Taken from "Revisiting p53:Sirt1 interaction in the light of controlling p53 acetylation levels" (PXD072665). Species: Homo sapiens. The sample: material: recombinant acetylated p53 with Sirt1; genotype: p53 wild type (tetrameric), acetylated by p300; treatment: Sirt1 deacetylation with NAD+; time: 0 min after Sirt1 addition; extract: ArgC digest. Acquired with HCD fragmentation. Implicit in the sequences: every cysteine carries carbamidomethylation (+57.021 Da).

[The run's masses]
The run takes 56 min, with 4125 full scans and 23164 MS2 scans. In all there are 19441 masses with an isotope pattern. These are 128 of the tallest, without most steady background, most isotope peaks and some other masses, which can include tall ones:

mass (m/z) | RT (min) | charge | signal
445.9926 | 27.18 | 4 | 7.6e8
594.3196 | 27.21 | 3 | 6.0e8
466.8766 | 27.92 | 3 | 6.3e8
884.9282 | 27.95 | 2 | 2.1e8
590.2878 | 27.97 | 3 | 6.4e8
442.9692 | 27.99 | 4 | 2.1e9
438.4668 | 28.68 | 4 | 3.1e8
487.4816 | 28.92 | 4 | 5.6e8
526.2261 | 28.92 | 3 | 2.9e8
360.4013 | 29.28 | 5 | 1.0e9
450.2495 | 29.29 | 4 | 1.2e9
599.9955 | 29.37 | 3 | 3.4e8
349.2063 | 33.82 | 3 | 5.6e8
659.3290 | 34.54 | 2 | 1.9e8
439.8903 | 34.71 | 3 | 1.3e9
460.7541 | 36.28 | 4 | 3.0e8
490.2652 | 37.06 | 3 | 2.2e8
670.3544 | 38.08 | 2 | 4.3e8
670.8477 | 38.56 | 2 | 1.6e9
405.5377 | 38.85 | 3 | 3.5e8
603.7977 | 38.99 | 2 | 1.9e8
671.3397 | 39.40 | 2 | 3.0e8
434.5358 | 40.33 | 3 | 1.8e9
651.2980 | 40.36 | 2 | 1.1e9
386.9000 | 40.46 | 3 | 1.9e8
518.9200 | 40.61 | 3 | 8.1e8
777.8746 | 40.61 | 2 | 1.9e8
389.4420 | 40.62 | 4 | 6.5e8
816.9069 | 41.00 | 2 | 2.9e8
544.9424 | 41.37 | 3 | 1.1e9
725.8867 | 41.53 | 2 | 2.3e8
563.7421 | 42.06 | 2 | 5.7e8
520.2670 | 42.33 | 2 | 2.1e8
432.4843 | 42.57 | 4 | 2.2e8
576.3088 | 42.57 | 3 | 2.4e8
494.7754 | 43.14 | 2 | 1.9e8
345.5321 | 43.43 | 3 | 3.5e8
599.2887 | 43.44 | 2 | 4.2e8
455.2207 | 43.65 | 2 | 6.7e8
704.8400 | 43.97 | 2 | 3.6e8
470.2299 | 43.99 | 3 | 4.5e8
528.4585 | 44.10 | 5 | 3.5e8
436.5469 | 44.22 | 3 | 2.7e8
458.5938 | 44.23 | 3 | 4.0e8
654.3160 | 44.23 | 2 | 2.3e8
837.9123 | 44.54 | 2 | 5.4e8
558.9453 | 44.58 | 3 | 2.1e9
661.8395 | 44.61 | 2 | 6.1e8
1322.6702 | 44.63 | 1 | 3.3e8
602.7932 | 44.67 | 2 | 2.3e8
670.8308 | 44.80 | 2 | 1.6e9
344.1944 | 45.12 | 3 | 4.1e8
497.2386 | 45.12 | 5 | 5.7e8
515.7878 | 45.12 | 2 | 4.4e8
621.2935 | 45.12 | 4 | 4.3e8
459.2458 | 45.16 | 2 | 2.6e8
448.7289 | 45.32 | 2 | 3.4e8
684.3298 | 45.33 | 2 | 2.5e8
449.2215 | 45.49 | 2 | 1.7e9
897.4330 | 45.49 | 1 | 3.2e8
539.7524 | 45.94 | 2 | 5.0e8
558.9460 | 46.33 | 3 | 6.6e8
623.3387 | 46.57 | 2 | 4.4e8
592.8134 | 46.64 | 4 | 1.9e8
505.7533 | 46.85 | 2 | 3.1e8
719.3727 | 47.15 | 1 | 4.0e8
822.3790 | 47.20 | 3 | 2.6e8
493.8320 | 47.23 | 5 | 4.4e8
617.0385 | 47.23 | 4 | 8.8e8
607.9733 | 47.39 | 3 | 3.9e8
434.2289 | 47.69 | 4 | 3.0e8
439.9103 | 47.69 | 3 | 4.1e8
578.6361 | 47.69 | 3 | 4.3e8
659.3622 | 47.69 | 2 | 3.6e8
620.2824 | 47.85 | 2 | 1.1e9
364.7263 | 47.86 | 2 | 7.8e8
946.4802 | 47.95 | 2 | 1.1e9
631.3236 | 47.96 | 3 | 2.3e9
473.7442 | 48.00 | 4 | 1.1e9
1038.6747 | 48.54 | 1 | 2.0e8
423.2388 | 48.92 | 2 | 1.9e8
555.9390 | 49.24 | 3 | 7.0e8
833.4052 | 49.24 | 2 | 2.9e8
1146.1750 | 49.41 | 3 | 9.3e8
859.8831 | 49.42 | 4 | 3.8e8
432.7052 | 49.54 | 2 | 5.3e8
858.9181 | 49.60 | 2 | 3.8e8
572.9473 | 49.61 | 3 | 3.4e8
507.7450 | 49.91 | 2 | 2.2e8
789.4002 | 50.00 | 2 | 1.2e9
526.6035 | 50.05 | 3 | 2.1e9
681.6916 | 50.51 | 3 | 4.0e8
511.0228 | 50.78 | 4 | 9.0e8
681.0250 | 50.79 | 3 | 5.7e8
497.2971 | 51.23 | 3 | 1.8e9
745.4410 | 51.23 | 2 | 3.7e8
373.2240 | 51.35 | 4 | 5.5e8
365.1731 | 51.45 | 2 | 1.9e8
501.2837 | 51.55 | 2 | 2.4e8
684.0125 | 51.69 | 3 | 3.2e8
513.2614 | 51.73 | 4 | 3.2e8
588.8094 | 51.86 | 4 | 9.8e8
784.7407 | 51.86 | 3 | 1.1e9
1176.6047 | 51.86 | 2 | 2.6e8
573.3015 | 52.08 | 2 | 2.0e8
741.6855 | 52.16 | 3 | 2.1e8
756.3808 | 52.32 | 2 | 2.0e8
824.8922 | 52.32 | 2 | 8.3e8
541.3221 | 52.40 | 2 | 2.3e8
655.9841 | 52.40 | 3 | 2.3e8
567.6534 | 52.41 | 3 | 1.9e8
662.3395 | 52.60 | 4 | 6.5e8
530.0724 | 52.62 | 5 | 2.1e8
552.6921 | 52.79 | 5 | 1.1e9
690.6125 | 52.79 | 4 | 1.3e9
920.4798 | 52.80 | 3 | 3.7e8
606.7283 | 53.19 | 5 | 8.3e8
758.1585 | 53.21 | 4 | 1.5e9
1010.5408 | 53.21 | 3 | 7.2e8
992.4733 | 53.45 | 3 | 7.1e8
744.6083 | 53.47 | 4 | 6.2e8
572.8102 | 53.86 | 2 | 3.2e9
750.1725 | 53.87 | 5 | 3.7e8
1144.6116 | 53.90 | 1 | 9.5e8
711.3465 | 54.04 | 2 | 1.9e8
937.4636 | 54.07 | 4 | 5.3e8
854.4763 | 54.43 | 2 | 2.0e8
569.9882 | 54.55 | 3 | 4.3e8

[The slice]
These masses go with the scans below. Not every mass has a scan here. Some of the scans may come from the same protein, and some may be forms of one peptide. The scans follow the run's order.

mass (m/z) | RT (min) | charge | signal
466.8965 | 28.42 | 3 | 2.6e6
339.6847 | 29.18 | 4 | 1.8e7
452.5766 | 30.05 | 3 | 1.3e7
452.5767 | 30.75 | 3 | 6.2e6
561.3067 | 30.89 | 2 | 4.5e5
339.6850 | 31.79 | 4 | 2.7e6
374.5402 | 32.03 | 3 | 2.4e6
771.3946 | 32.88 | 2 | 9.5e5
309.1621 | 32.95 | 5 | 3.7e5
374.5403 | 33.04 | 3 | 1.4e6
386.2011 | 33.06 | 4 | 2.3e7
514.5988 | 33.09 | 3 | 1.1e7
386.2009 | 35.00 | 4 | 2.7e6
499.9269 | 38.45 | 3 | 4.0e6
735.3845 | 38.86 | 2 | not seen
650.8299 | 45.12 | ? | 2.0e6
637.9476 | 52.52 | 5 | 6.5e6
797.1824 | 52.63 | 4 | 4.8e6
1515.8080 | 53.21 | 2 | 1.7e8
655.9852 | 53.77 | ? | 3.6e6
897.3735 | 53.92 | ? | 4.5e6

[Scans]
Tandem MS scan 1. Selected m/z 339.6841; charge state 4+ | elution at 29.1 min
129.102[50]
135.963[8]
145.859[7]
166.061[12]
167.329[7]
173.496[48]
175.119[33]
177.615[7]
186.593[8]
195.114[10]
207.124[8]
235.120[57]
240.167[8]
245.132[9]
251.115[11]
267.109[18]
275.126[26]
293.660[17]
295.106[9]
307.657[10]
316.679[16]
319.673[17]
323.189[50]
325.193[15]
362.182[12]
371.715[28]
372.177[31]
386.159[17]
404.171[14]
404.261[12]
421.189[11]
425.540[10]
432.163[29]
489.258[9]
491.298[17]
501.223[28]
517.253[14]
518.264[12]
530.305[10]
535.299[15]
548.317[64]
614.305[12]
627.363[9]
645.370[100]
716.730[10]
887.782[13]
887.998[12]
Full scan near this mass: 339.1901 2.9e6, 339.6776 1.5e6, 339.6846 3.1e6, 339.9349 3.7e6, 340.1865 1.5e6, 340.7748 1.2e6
Proposed peptide: PHHELPPGSTKR - 99%
Source protein: Cellular tumor antigen p53 (TP53, P04637)
Marked peaks: y1 175.119 | y3 404.261 | y4 491.298 | y5 548.317 | y6 645.370 | y6++ 323.189 | y7++ 371.715 | b2 235.120 | b3 372.177 | b3++ 186.593 | b4 501.223 | b4++ 251.115 | b5 614.305 | b5++ 307.657 | y5-H2O 530.305 | y6-H2O 627.363 | a2 207.124 | int(PP) 195.114 | int(HE) 267.109 | int(HH) 275.126 | int(HHE-H2O) 386.159 | int(HHE) 404.171 | int(HHEL) 517.253

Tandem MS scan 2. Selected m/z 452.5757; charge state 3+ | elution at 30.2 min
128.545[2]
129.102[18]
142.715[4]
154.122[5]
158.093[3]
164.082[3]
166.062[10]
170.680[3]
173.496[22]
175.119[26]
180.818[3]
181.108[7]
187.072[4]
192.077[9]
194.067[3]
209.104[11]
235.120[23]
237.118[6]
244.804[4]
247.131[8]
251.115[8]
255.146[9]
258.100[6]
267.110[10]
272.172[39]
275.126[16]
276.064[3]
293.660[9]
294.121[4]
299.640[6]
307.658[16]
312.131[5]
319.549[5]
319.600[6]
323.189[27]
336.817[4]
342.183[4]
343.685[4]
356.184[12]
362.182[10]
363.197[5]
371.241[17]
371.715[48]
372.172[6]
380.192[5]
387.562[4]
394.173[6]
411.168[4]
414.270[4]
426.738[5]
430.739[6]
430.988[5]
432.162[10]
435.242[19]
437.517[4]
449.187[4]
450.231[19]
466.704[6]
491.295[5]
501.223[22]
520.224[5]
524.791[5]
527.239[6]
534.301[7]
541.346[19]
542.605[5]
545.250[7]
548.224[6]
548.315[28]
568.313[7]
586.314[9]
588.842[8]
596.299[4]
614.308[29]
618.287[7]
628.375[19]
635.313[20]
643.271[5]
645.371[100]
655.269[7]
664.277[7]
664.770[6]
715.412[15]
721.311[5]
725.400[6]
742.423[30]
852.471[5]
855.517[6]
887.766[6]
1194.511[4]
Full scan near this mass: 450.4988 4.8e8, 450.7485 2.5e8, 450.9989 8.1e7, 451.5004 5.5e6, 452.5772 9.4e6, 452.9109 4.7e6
Same neutral mass as scan 1, in a different charge state. Recurring here: that scan's b5, b5++, y1, y4, y5, y6, y6++ and y7++.
Proposed peptide: PHHELPPGSTKR - 99%
Source protein: Cellular tumor antigen p53 (TP53, P04637)
Marked peaks: y1 175.119 | y4 491.295 | y5 548.315 | y6 645.371 | y6++ 323.189 | y7 742.423 | y7++ 371.715 | b2 235.120 | b4 501.223 | b4++ 251.115 | b5 614.308 | b5++ 307.658 | b6++ 356.184 | y1-NH3 158.093 | y7-NH3 725.400 | b5-H2O 596.299 | a5 586.314 | int(HH-CO) 247.131 | int(HE) 267.110 | int(HH) 275.126 | int(HEL-H2O) 362.182 | int(HEL) 380.192 | int(PPGSTK) 568.313

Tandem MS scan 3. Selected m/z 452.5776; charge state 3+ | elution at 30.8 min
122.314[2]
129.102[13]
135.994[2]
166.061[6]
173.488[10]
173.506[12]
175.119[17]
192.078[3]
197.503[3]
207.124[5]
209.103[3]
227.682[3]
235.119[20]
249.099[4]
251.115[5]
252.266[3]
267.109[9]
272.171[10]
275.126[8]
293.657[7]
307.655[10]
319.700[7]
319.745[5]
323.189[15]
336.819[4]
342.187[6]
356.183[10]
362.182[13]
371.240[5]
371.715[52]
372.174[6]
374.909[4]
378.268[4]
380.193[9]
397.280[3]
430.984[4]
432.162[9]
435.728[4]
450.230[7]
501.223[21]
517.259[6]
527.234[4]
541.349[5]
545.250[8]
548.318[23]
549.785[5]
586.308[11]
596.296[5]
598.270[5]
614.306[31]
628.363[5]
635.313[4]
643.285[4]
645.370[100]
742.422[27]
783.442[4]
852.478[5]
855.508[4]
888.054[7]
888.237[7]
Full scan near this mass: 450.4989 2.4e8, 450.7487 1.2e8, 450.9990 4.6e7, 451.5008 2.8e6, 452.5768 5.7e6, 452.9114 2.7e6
Same neutral mass as scan 1, at another charge, but 2 min later. Recurring here: scan 1's b4++, b5, b5++, y1, y5, y6, y6++ and y7++.
Proposed peptide: PHHELPPGSTKR - 99%
Source protein: Cellular tumor antigen p53 (TP53, P04637)
Marked peaks: y1 175.119 | y5 548.318 | y6 645.370 | y6++ 323.189 | y7 742.422 | y7++ 371.715 | y8 855.508 | b2 235.119 | b4 501.223 | b4++ 251.115 | b5 614.306 | b5++ 307.655 | b6++ 356.183 | b5-H2O 596.296 | a2 207.124 | a5 586.308 | int(HE-H2O) 249.099 | int(HE) 267.109 | int(HH) 275.126 | int(HEL-H2O) 362.182 | int(HEL) 380.193

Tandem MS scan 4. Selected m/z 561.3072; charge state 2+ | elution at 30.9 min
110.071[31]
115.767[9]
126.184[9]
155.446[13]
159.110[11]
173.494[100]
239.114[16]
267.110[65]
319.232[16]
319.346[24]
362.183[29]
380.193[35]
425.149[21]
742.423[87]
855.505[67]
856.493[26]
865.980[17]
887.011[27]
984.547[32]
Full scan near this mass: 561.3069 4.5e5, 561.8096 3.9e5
Relative to scan 2, this peptide measures about 234.11 Da lighter. Shared peaks include scan 2's y7. Shifted by that mass: scan 2's b4 to 267.110 (b2 here), b5 to 380.193 (b3 here).
Proposed peptide: HELPPGSTKR - 85% / something unlisted - 15%
Source protein: Cellular tumor antigen p53 (TP53, P04637)
Marked peaks: y7 742.423 | y8 855.505 | y9 984.547 | b2 267.110 | b3 380.193 | b3-H2O 362.183 | a2 239.114 | imm H 110.071

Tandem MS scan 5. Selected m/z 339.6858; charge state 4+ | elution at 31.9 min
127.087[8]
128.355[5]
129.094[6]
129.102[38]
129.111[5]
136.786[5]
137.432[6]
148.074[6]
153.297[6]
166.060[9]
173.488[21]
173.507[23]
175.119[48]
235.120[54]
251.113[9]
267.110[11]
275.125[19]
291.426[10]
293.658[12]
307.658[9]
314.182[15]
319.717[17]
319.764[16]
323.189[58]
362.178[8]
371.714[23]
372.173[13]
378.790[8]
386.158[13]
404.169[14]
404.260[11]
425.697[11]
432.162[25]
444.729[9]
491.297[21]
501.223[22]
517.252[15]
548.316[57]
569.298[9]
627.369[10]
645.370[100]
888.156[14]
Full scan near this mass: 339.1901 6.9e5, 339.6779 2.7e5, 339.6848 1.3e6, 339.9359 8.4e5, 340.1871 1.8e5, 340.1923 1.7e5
The same neutral mass as scan 3, in a different charge state. The peaks in common include that scan's b4, b4++, b5++, y1, y5, y6, y6++ and y7++.
Proposed peptide: PHHELPPGSTKR - 99%
Source protein: Cellular tumor antigen p53 (TP53, P04637)
Marked peaks: y1 175.119 | y3 404.260 | y4 491.297 | y5 548.316 | y6 645.370 | y6++ 323.189 | y7++ 371.714 | b2 235.120 | b3 372.173 | b4 501.223 | b4++ 251.113 | b5++ 307.658 | y6-H2O 627.369 | y6-H2O++ 314.182 | int(HE) 267.110 | int(HH) 275.125 | int(HHE-H2O) 386.158 | int(HHE) 404.169 | int(HHEL) 517.252

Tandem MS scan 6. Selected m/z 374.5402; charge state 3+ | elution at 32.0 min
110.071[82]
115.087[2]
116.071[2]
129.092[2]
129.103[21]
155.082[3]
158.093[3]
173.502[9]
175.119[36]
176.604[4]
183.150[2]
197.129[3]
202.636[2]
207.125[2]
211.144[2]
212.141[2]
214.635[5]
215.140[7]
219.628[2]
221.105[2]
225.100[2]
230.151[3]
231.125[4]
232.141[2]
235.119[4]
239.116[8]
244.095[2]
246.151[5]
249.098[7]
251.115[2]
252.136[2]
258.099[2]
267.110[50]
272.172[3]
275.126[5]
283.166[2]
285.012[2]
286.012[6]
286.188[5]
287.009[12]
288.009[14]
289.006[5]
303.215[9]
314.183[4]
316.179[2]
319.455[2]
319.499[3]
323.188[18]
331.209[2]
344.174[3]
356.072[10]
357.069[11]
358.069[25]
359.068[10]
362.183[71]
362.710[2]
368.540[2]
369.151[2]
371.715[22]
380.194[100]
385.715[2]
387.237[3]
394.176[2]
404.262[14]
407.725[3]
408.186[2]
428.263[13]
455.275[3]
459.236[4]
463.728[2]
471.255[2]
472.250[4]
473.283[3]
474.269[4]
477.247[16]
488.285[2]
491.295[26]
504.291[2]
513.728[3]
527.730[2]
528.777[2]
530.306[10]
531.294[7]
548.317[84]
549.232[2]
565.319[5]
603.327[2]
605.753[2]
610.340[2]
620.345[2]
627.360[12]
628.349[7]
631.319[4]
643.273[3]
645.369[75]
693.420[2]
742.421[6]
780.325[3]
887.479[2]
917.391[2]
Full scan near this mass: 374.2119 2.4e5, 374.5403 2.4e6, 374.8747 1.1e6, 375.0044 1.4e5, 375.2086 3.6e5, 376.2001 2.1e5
Same neutral mass as scan 4, at another charge. The peaks in common include that scan's b2, b3 and y7.
Proposed peptide: HELPPGSTKR - 99%
Source protein: Cellular tumor antigen p53 (TP53, P04637)
Marked peaks: y1 175.119 | y2 303.215 | y3 404.262 | y3++ 202.636 | y4 491.295 | y4++ 246.151 | y5 548.317 | y6 645.369 | y6++ 323.188 | y7 742.421 | y7++ 371.715 | b2 267.110 | b3 380.194 | b4 477.247 | b6 631.319 | y1-NH3 158.093 | y2-NH3 286.188 | y3-NH3 387.237 | y4-H2O 473.283 | y4-NH3 474.269 | y5-H2O 530.306 | y5-NH3 531.294 | y6-H2O 627.360 | y6-NH3 628.349 | y6-H2O++ 314.183 | y7-H2O++ 362.710 | b2-H2O 249.098 | b3-H2O 362.183 | b4-H2O 459.236 | a2 239.116 | a6 603.327 | precursor-H2O+++ 368.540 | int(PG) 155.082 | int(LP-CO) 183.150 | int(LP) 211.144 | int(TK-H2O) 212.141 | int(TK) 230.151 | int(PPG) 252.136 | int(PGSTK) 471.255 | imm H 110.071

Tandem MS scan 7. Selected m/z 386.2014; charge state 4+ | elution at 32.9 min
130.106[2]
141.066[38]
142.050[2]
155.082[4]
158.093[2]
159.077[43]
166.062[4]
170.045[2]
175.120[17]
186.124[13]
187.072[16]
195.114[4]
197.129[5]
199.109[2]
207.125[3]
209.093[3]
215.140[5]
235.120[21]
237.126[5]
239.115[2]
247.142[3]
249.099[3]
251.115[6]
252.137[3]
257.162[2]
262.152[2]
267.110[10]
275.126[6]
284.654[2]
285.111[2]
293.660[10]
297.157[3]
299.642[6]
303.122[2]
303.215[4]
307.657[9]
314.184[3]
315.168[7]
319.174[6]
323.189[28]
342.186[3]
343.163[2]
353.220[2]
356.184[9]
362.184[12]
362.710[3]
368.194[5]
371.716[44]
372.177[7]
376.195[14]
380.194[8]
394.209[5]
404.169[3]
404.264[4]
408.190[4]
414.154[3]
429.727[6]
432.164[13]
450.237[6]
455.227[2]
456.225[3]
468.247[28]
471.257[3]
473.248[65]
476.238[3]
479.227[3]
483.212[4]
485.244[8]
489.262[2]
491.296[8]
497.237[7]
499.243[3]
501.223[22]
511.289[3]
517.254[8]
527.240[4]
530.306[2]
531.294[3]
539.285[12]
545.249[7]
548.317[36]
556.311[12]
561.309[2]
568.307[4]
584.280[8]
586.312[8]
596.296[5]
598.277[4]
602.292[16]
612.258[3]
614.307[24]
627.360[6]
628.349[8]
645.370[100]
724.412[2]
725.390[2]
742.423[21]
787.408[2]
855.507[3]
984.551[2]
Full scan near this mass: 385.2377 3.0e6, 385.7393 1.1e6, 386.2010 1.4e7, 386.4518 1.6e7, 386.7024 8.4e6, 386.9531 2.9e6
Compared with scan 5, the neutral mass is about 186.06 Da heavier. The peaks in common include scan 5's y1, y3, y4, y5, y6, y6++ and y7++.
Proposed peptide: GEPHHELPPGSTKR - 99%
Source protein: Cellular tumor antigen p53 (TP53, P04637)
Marked peaks: y1 175.120 | y2 303.215 | y3 404.264 | y4 491.296 | y5 548.317 | y6 645.370 | y6++ 323.189 | y7 742.423 | y7++ 371.716 | y8 855.507 | y9 984.551 | y10++ 561.309 | b2 187.072 | y1-NH3 158.093 | y5-H2O 530.306 | y5-NH3 531.294 | y6-H2O 627.360 | y6-NH3 628.349 | y6-H2O++ 314.184 | y7-H2O 724.412 | y7-NH3 725.390 | y7-H2O++ 362.710 | a2 159.077 | int(PPG) 252.137 | int(PGST) 343.163 | int(HEL-H2O) 362.184 | int(PHH) 372.177 | int(HEL) 380.194 | int(HHE) 404.169 | int(PGSTK) 471.257 | int(EPHH) 501.223 | int(HHEL) 517.254 | int(PPGSTK) 568.307 | int(PHHEL) 614.307

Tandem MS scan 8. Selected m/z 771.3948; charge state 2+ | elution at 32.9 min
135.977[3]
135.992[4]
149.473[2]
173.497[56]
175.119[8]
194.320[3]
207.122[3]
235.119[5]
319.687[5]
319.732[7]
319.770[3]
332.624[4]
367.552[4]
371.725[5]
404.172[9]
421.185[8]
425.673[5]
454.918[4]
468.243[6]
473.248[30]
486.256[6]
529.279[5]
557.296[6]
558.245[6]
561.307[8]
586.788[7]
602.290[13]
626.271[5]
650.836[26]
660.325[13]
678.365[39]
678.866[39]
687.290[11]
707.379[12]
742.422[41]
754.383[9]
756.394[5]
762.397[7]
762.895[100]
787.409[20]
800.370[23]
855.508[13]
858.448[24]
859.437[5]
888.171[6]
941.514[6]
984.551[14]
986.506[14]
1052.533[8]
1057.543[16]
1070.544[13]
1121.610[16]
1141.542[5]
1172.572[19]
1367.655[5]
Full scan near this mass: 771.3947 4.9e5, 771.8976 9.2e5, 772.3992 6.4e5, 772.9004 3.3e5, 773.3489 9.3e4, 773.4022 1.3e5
Same neutral mass as scan 7, in a different charge state and at about the same time. The peaks in common include that scan's y1, y7, y8, y9 and y10++.
Proposed peptide: GEPHHELPPGSTKR - 90%
Source protein: Cellular tumor antigen p53 (TP53, P04637)
Marked peaks: y1 175.119 | y7 742.422 | y8 855.508 | y9 984.551 | y10 1121.610 | y10++ 561.307 | y12++ 678.365 | b4 421.185 | b5 558.245 | b6 687.290 | b7 800.370 | precursor-H2O++ 762.397 | int(PH) 235.119 | int(HHE) 404.172 | y12++ 13C 678.866

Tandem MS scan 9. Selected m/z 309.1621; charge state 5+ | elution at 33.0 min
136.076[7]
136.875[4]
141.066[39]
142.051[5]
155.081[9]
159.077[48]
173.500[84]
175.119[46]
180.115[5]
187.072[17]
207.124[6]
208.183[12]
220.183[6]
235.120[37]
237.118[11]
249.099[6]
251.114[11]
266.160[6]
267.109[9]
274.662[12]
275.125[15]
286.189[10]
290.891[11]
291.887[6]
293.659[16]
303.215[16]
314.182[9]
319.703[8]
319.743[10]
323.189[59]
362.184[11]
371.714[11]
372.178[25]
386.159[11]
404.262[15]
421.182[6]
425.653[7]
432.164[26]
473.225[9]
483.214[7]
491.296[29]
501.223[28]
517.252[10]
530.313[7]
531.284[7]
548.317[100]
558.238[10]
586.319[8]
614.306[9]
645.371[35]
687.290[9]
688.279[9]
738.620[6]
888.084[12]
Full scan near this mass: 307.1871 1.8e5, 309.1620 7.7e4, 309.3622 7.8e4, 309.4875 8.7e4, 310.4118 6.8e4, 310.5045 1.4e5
Same neutral mass as scan 8, at another charge and at about the same time. The peaks in common include that scan's b4, b5, b6 and y1.
Proposed peptide: GEPHHELPPGSTKR - 99%
Source protein: Cellular tumor antigen p53 (TP53, P04637)
Marked peaks: y1 175.119 | y2 303.215 | y3 404.262 | y4 491.296 | y5 548.317 | y5++ 274.662 | y6 645.371 | y6++ 323.189 | y7++ 371.714 | b2 187.072 | b4 421.182 | b5 558.238 | b6 687.290 | y2-NH3 286.189 | y5-H2O 530.313 | y5-NH3 531.284 | y6-H2O++ 314.182 | b10-H2O++ 517.252 | a2 159.077 | int(PG) 155.081 | int(PH-CO) 207.124 | int(PH) 235.120 | int(HE-H2O) 249.099 | int(HE) 267.109 | int(HH) 275.125 | int(PHH) 372.178 | int(EPHH) 501.223 | int(PHHEL) 614.306

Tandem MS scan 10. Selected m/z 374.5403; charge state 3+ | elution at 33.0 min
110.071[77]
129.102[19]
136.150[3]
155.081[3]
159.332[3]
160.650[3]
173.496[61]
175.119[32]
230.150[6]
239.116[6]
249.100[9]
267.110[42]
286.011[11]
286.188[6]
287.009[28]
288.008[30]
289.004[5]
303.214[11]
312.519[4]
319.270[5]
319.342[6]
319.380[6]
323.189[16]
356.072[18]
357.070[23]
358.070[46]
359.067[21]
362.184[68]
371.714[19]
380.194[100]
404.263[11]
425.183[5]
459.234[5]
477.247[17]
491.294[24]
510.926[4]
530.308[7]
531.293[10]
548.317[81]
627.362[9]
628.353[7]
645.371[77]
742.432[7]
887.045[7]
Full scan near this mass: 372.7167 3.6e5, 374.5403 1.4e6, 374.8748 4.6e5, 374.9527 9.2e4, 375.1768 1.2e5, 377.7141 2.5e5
Same precursor as scan 6. The peaks in common include that scan's y1, y2, y3, y4, y5, y6, y6++ and y7++.
Proposed peptide: HELPPGSTKR - 99%
Source protein: Cellular tumor antigen p53 (TP53, P04637)
Marked peaks: y1 175.119 | y2 303.214 | y3 404.263 | y4 491.294 | y5 548.317 | y6 645.371 | y6++ 323.189 | y7++ 371.714 | b2 267.110 | b3 380.194 | b4 477.247 | y2-NH3 286.188 | y5-H2O 530.308 | y5-NH3 531.293 | y6-H2O 627.362 | b2-H2O 249.100 | b3-H2O 362.184 | b4-H2O 459.234 | a2 239.116 | int(PG) 155.081 | int(TK) 230.150 | imm H 110.071

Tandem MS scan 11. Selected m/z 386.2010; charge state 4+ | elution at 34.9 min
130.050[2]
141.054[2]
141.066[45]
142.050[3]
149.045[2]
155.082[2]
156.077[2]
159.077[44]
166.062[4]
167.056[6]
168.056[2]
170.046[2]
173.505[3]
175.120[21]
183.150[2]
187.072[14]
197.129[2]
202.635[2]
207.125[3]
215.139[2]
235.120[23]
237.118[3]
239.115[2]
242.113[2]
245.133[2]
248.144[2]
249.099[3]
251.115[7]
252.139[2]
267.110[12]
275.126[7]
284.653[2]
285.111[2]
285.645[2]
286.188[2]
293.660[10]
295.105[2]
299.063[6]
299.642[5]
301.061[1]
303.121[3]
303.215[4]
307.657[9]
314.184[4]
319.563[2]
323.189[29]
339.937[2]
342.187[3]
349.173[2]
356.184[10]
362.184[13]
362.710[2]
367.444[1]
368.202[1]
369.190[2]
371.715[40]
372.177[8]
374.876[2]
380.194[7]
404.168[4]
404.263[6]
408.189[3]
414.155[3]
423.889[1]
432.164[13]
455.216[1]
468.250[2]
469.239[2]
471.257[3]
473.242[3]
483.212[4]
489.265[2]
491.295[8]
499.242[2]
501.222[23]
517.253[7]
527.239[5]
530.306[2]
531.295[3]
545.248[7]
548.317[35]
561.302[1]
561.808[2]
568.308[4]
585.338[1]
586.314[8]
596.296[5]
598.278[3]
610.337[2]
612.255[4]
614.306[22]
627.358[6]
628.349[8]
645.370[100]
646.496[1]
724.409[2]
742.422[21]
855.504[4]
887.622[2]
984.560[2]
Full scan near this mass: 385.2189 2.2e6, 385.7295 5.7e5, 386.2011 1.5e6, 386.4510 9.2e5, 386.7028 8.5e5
The same neutral mass as scan 8, at another charge, but 2 min later. The peaks in common include scan 8's y1, y7 and y8.
Proposed peptide: GEPHHELPPGSTKR - 99%
Source protein: Cellular tumor antigen p53 (TP53, P04637)
Marked peaks: y1 175.120 | y2 303.215 | y3 404.263 | y3++ 202.635 | y4 491.295 | y5 548.317 | y6 645.370 | y6++ 323.189 | y7 742.422 | y7++ 371.715 | y7+++ 248.144 | y8 855.504 | b2 187.072 | y2-NH3 286.188 | y5-H2O 530.306 | y5-NH3 531.295 | y6-H2O 627.358 | y6-NH3 628.349 | y6-H2O++ 314.184 | y7-H2O 724.409 | y7-H2O++ 362.710 | b10-H2O++ 517.253 | a2 159.077 | int(PG) 155.082 | int(PH-CO) 207.125 | int(PH) 235.120 | int(HE-CO) 239.115 | int(PGS) 242.113 | int(HE-H2O) 249.099 | int(HE) 267.110 | int(HH) 275.126 | int(HEL-H2O) 362.184 | int(PHH) 372.177 | int(HEL) 380.194 | int(HHE) 404.168 | int(PGSTK) 471.257 | int(EPHH) 501.222 | int(PPGSTK) 568.308 | int(PHHEL) 614.306

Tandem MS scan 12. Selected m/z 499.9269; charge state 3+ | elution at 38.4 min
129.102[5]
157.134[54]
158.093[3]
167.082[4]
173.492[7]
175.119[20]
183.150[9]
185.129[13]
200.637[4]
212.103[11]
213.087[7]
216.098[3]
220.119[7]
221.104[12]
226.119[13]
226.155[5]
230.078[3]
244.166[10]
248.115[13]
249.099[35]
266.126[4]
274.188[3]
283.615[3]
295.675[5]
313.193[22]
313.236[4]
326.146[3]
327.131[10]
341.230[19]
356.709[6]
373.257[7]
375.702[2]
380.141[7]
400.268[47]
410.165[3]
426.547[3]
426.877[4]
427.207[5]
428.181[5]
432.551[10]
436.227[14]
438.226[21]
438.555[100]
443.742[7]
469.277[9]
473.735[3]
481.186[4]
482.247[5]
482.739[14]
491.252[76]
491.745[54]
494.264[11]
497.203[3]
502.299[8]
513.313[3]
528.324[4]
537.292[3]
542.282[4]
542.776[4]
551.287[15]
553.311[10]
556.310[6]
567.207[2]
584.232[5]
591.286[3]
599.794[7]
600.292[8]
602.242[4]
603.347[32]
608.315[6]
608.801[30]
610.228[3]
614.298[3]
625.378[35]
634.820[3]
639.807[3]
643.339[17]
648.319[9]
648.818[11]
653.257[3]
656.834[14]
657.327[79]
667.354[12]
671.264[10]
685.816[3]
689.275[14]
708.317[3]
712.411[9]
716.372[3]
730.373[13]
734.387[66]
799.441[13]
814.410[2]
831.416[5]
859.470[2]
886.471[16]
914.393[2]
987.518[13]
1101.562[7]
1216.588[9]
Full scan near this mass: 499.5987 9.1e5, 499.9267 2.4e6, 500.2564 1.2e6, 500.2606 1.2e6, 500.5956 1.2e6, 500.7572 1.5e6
Proposed peptide: unknown

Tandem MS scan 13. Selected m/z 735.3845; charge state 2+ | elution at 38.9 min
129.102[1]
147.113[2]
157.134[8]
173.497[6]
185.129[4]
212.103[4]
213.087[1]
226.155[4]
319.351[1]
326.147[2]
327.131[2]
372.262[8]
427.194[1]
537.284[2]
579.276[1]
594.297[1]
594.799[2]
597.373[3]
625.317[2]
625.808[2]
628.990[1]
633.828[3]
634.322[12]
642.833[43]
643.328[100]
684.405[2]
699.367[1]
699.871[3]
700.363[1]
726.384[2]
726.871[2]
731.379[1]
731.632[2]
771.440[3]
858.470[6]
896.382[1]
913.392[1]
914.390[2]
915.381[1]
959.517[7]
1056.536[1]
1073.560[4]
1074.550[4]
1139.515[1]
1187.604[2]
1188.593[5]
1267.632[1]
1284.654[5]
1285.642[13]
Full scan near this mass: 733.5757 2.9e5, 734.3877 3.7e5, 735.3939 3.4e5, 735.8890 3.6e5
Proposed peptide: ALPN[Deamidated]NTSSSPQPKK - 95%
Source protein: Cellular tumor antigen p53 (TP53, P04637)
Marked peaks: y1 147.113 | y3 372.262 | y5 597.373 | y6 684.405 | y7 771.440 | y8 858.470 | y9 959.517 | y10 1073.560 | y10++ 537.284 | y11 1188.593 | y11++ 594.799 | y12 1285.642 | y12++ 643.328 | y13++ 699.871 | b2 185.129 | y1-H2O 129.102 | y10-NH3 1056.536 | y12-H2O 1267.632 | y12-H2O++ 634.322 | a2 157.134 | precursor-H2O++ 726.384 | precursor-NH3++ 726.871 | int(PN[Deamidated]) 213.087 | int(PK) 226.155 | int(PN[Deamidated]N) 327.131

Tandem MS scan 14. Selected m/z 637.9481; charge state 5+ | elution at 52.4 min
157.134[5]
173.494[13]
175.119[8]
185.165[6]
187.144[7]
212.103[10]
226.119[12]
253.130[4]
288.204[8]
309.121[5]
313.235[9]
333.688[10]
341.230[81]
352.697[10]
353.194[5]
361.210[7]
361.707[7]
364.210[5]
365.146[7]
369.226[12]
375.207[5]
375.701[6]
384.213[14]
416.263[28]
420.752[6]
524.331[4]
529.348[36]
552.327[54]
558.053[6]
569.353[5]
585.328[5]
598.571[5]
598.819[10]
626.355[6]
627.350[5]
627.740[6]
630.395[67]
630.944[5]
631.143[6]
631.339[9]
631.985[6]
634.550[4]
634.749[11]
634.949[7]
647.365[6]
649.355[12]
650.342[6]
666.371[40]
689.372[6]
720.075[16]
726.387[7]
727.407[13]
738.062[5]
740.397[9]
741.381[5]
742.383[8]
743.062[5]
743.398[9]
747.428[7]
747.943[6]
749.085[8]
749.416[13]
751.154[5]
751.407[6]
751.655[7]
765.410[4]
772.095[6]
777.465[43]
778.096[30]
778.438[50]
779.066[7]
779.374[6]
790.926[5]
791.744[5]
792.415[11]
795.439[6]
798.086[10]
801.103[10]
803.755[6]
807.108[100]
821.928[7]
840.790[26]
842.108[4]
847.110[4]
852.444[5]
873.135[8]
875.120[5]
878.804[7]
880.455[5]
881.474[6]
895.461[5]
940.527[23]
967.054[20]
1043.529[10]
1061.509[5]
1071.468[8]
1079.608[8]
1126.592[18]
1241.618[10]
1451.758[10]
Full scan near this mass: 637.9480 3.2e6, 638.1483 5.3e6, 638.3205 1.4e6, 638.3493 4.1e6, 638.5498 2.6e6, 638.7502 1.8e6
Proposed peptide: RALPNNTSSSPQPKKKPLDGEYFTLQIR - 99%
Source protein: Cellular tumor antigen p53 (TP53, P04637)
Marked peaks: y1 175.119 | y2 288.204 | y3 416.263 | y4 529.348 | y5 630.395 | y6 777.465 | y7 940.527 | y9 1126.592 | y10 1241.618 | y12 1451.758 | y12++ 726.387 | y16++ 967.054 | y18++ 1079.608 | y18+++ 720.075 | y19+++ 749.085 | y20+++ 778.096 | y21+++ 807.108 | y22+++ 840.790 | y23+++ 878.804 | b3 341.230 | b5 552.327 | b6 666.371 | b6++ 333.688 | b7++ 384.213 | b22+++ 803.755 | b7-H2O++ 375.207 | b7-NH3++ 375.701 | a3 313.235 | a5 524.331 | precursor-NH3^5 634.550 | int(PN) 212.103 | int(PQ) 226.119 | precursor-NH3^5 13C 634.749 | precursor-NH3^5 13C2 634.949 | y19+++ 13C 749.416 | y20+++ 13C 778.438

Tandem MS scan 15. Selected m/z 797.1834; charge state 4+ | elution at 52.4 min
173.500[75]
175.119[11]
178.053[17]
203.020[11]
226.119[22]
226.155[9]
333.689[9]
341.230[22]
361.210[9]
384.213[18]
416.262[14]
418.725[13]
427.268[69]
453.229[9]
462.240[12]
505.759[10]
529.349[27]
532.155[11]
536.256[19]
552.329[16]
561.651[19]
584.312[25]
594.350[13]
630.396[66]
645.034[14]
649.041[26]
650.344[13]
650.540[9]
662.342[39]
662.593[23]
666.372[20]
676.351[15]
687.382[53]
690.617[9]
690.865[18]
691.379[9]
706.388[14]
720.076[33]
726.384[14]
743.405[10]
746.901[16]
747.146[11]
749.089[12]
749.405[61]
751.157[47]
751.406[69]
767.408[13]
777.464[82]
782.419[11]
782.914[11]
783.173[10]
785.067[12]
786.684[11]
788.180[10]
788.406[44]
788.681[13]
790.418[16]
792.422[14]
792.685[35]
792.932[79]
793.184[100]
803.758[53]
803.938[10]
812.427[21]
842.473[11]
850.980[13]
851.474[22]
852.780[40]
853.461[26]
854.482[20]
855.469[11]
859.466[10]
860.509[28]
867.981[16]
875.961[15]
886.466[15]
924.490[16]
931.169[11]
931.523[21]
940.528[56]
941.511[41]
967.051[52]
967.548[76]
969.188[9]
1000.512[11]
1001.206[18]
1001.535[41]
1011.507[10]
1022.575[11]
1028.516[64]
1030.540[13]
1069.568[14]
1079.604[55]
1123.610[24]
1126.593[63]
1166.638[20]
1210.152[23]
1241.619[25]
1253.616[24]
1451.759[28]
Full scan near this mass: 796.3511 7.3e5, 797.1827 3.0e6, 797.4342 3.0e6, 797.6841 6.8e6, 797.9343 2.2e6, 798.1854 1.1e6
Same neutral mass as scan 14, in a different charge state and at about the same time. Shared peaks include scan 14's y9, y10, y12, y12++, y16++, y18++, y18+++ and y19+++.
Proposed peptide: RALPNNTSSSPQPKKKPLDGEYFTLQIR - 99%
Source protein: Cellular tumor antigen p53 (TP53, P04637)
Marked peaks: y1 175.119 | y3 416.262 | y4 529.349 | y5 630.396 | y6 777.464 | y7 940.528 | y8 1069.568 | y9 1126.593 | y10 1241.619 | y12 1451.759 | y12++ 726.384 | y13++ 790.418 | y14++ 854.482 | y16++ 967.051 | y16+++ 645.034 | y18++ 1079.604 | y18+++ 720.076 | y19+++ 749.089 | y20++ 1166.638 | y21++ 1210.152 | b3 341.230 | b5 552.329 | b6 666.372 | b6++ 333.689 | b7 767.408 | b7++ 384.213 | b10 1028.516 | b12 1253.616 | b15++ 803.938 | b16++ 867.981 | b18+++ 649.041 | b19+++ 687.382 | b20+++ 706.388 | b21++ 1123.610 | b21+++ 749.405 | b22+++ 803.758 | b23+++ 852.780 | b24+++ 886.466 | y17-NH3++ 1022.575 | b8-H2O++ 418.725 | b9-H2O++ 462.240 | b10-H2O++ 505.759 | b16-NH3++ 859.466 | precursor-H2O++++ 792.685 | precursor-NH3++++ 792.932 | int(PQ) 226.119 | int(PK) 226.155 | precursor-NH3++++ 13C 793.184 | y16++ 13C 967.548

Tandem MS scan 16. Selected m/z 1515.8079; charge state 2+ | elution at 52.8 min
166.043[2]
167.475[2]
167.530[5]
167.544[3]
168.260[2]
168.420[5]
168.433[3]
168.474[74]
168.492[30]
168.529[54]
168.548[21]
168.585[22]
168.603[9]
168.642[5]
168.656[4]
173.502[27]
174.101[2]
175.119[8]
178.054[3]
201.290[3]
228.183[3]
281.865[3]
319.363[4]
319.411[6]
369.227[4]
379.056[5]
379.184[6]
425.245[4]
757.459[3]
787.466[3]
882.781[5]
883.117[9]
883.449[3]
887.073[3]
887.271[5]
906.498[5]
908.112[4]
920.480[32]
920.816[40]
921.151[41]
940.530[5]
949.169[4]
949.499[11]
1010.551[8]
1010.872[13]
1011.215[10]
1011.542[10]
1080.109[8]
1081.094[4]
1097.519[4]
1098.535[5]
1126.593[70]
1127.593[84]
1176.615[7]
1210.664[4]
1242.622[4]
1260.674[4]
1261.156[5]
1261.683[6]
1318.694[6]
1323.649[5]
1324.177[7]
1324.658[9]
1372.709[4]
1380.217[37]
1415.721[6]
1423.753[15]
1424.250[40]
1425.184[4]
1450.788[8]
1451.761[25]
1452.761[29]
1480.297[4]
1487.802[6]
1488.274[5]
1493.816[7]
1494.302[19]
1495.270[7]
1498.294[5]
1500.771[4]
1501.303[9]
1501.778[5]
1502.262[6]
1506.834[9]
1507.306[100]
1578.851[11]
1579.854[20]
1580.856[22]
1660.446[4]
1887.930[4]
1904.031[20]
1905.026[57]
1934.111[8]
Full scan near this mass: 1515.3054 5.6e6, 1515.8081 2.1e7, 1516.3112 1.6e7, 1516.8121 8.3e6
Proposed peptide: ALPNNTSSSPQPKKKPLDGEYFTLQIR selected as M+1 - 75% / something unlisted - 25%
Source protein: Cellular tumor antigen p53 (TP53, P04637), if the peptide is right
Marked peaks: y1 175.119 | y7 940.530 | y9 1126.593 | y12 1451.761 | y13 1579.854 | y22++ 1260.674 | b11 1097.519 | b14 1450.788 | b15 1578.851 | b18 1904.031 | b23-NH3++ 1242.622 | y9 13C 1127.593 | y12 13C 1452.761 | y13 13C 1580.856 | b18 13C 1905.026

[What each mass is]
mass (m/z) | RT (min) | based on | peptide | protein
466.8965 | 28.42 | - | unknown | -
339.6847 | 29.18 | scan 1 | PHHELPPGSTKR | TP53
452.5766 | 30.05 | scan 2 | PHHELPPGSTKR | TP53
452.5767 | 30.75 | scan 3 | PHHELPPGSTKR | TP53
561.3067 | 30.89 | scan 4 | HELPPGSTKR | TP53
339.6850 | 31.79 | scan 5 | PHHELPPGSTKR | TP53
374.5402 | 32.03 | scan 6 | HELPPGSTKR | TP53
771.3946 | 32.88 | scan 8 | GEPHHELPPGSTKR | TP53
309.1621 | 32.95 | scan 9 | GEPHHELPPGSTKR | TP53
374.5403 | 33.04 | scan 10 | HELPPGSTKR | TP53
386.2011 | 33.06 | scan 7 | GEPHHELPPGSTKR | TP53
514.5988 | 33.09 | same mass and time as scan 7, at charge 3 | GEPHHELPPGSTKR | TP53
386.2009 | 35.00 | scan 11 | GEPHHELPPGSTKR | TP53
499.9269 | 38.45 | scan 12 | unknown | -
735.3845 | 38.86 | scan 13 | ALPN[Deamidated]NTSSSPQPKK | TP53
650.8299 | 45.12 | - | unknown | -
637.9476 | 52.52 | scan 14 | RALPNNTSSSPQPKKKPLDGEYFTLQIR | TP53
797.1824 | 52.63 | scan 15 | RALPNNTSSSPQPKKKPLDGEYFTLQIR | TP53
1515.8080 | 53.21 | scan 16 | ALPNNTSSSPQPKKKPLDGEYFTLQIR selected as M+1 (uncertain) | TP53, if the peptide is right
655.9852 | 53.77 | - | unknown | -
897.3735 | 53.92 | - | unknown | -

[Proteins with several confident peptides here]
- Scans 1, 2, 3, 4, 5, 6, 7, 8, 9, 10, 11, 13, 14 and 15: 5 peptides of Cellular tumor antigen p53 (TP53, P04637). These scans cover residues 293-333 of its 393 residues. Scan 16 may belong here too.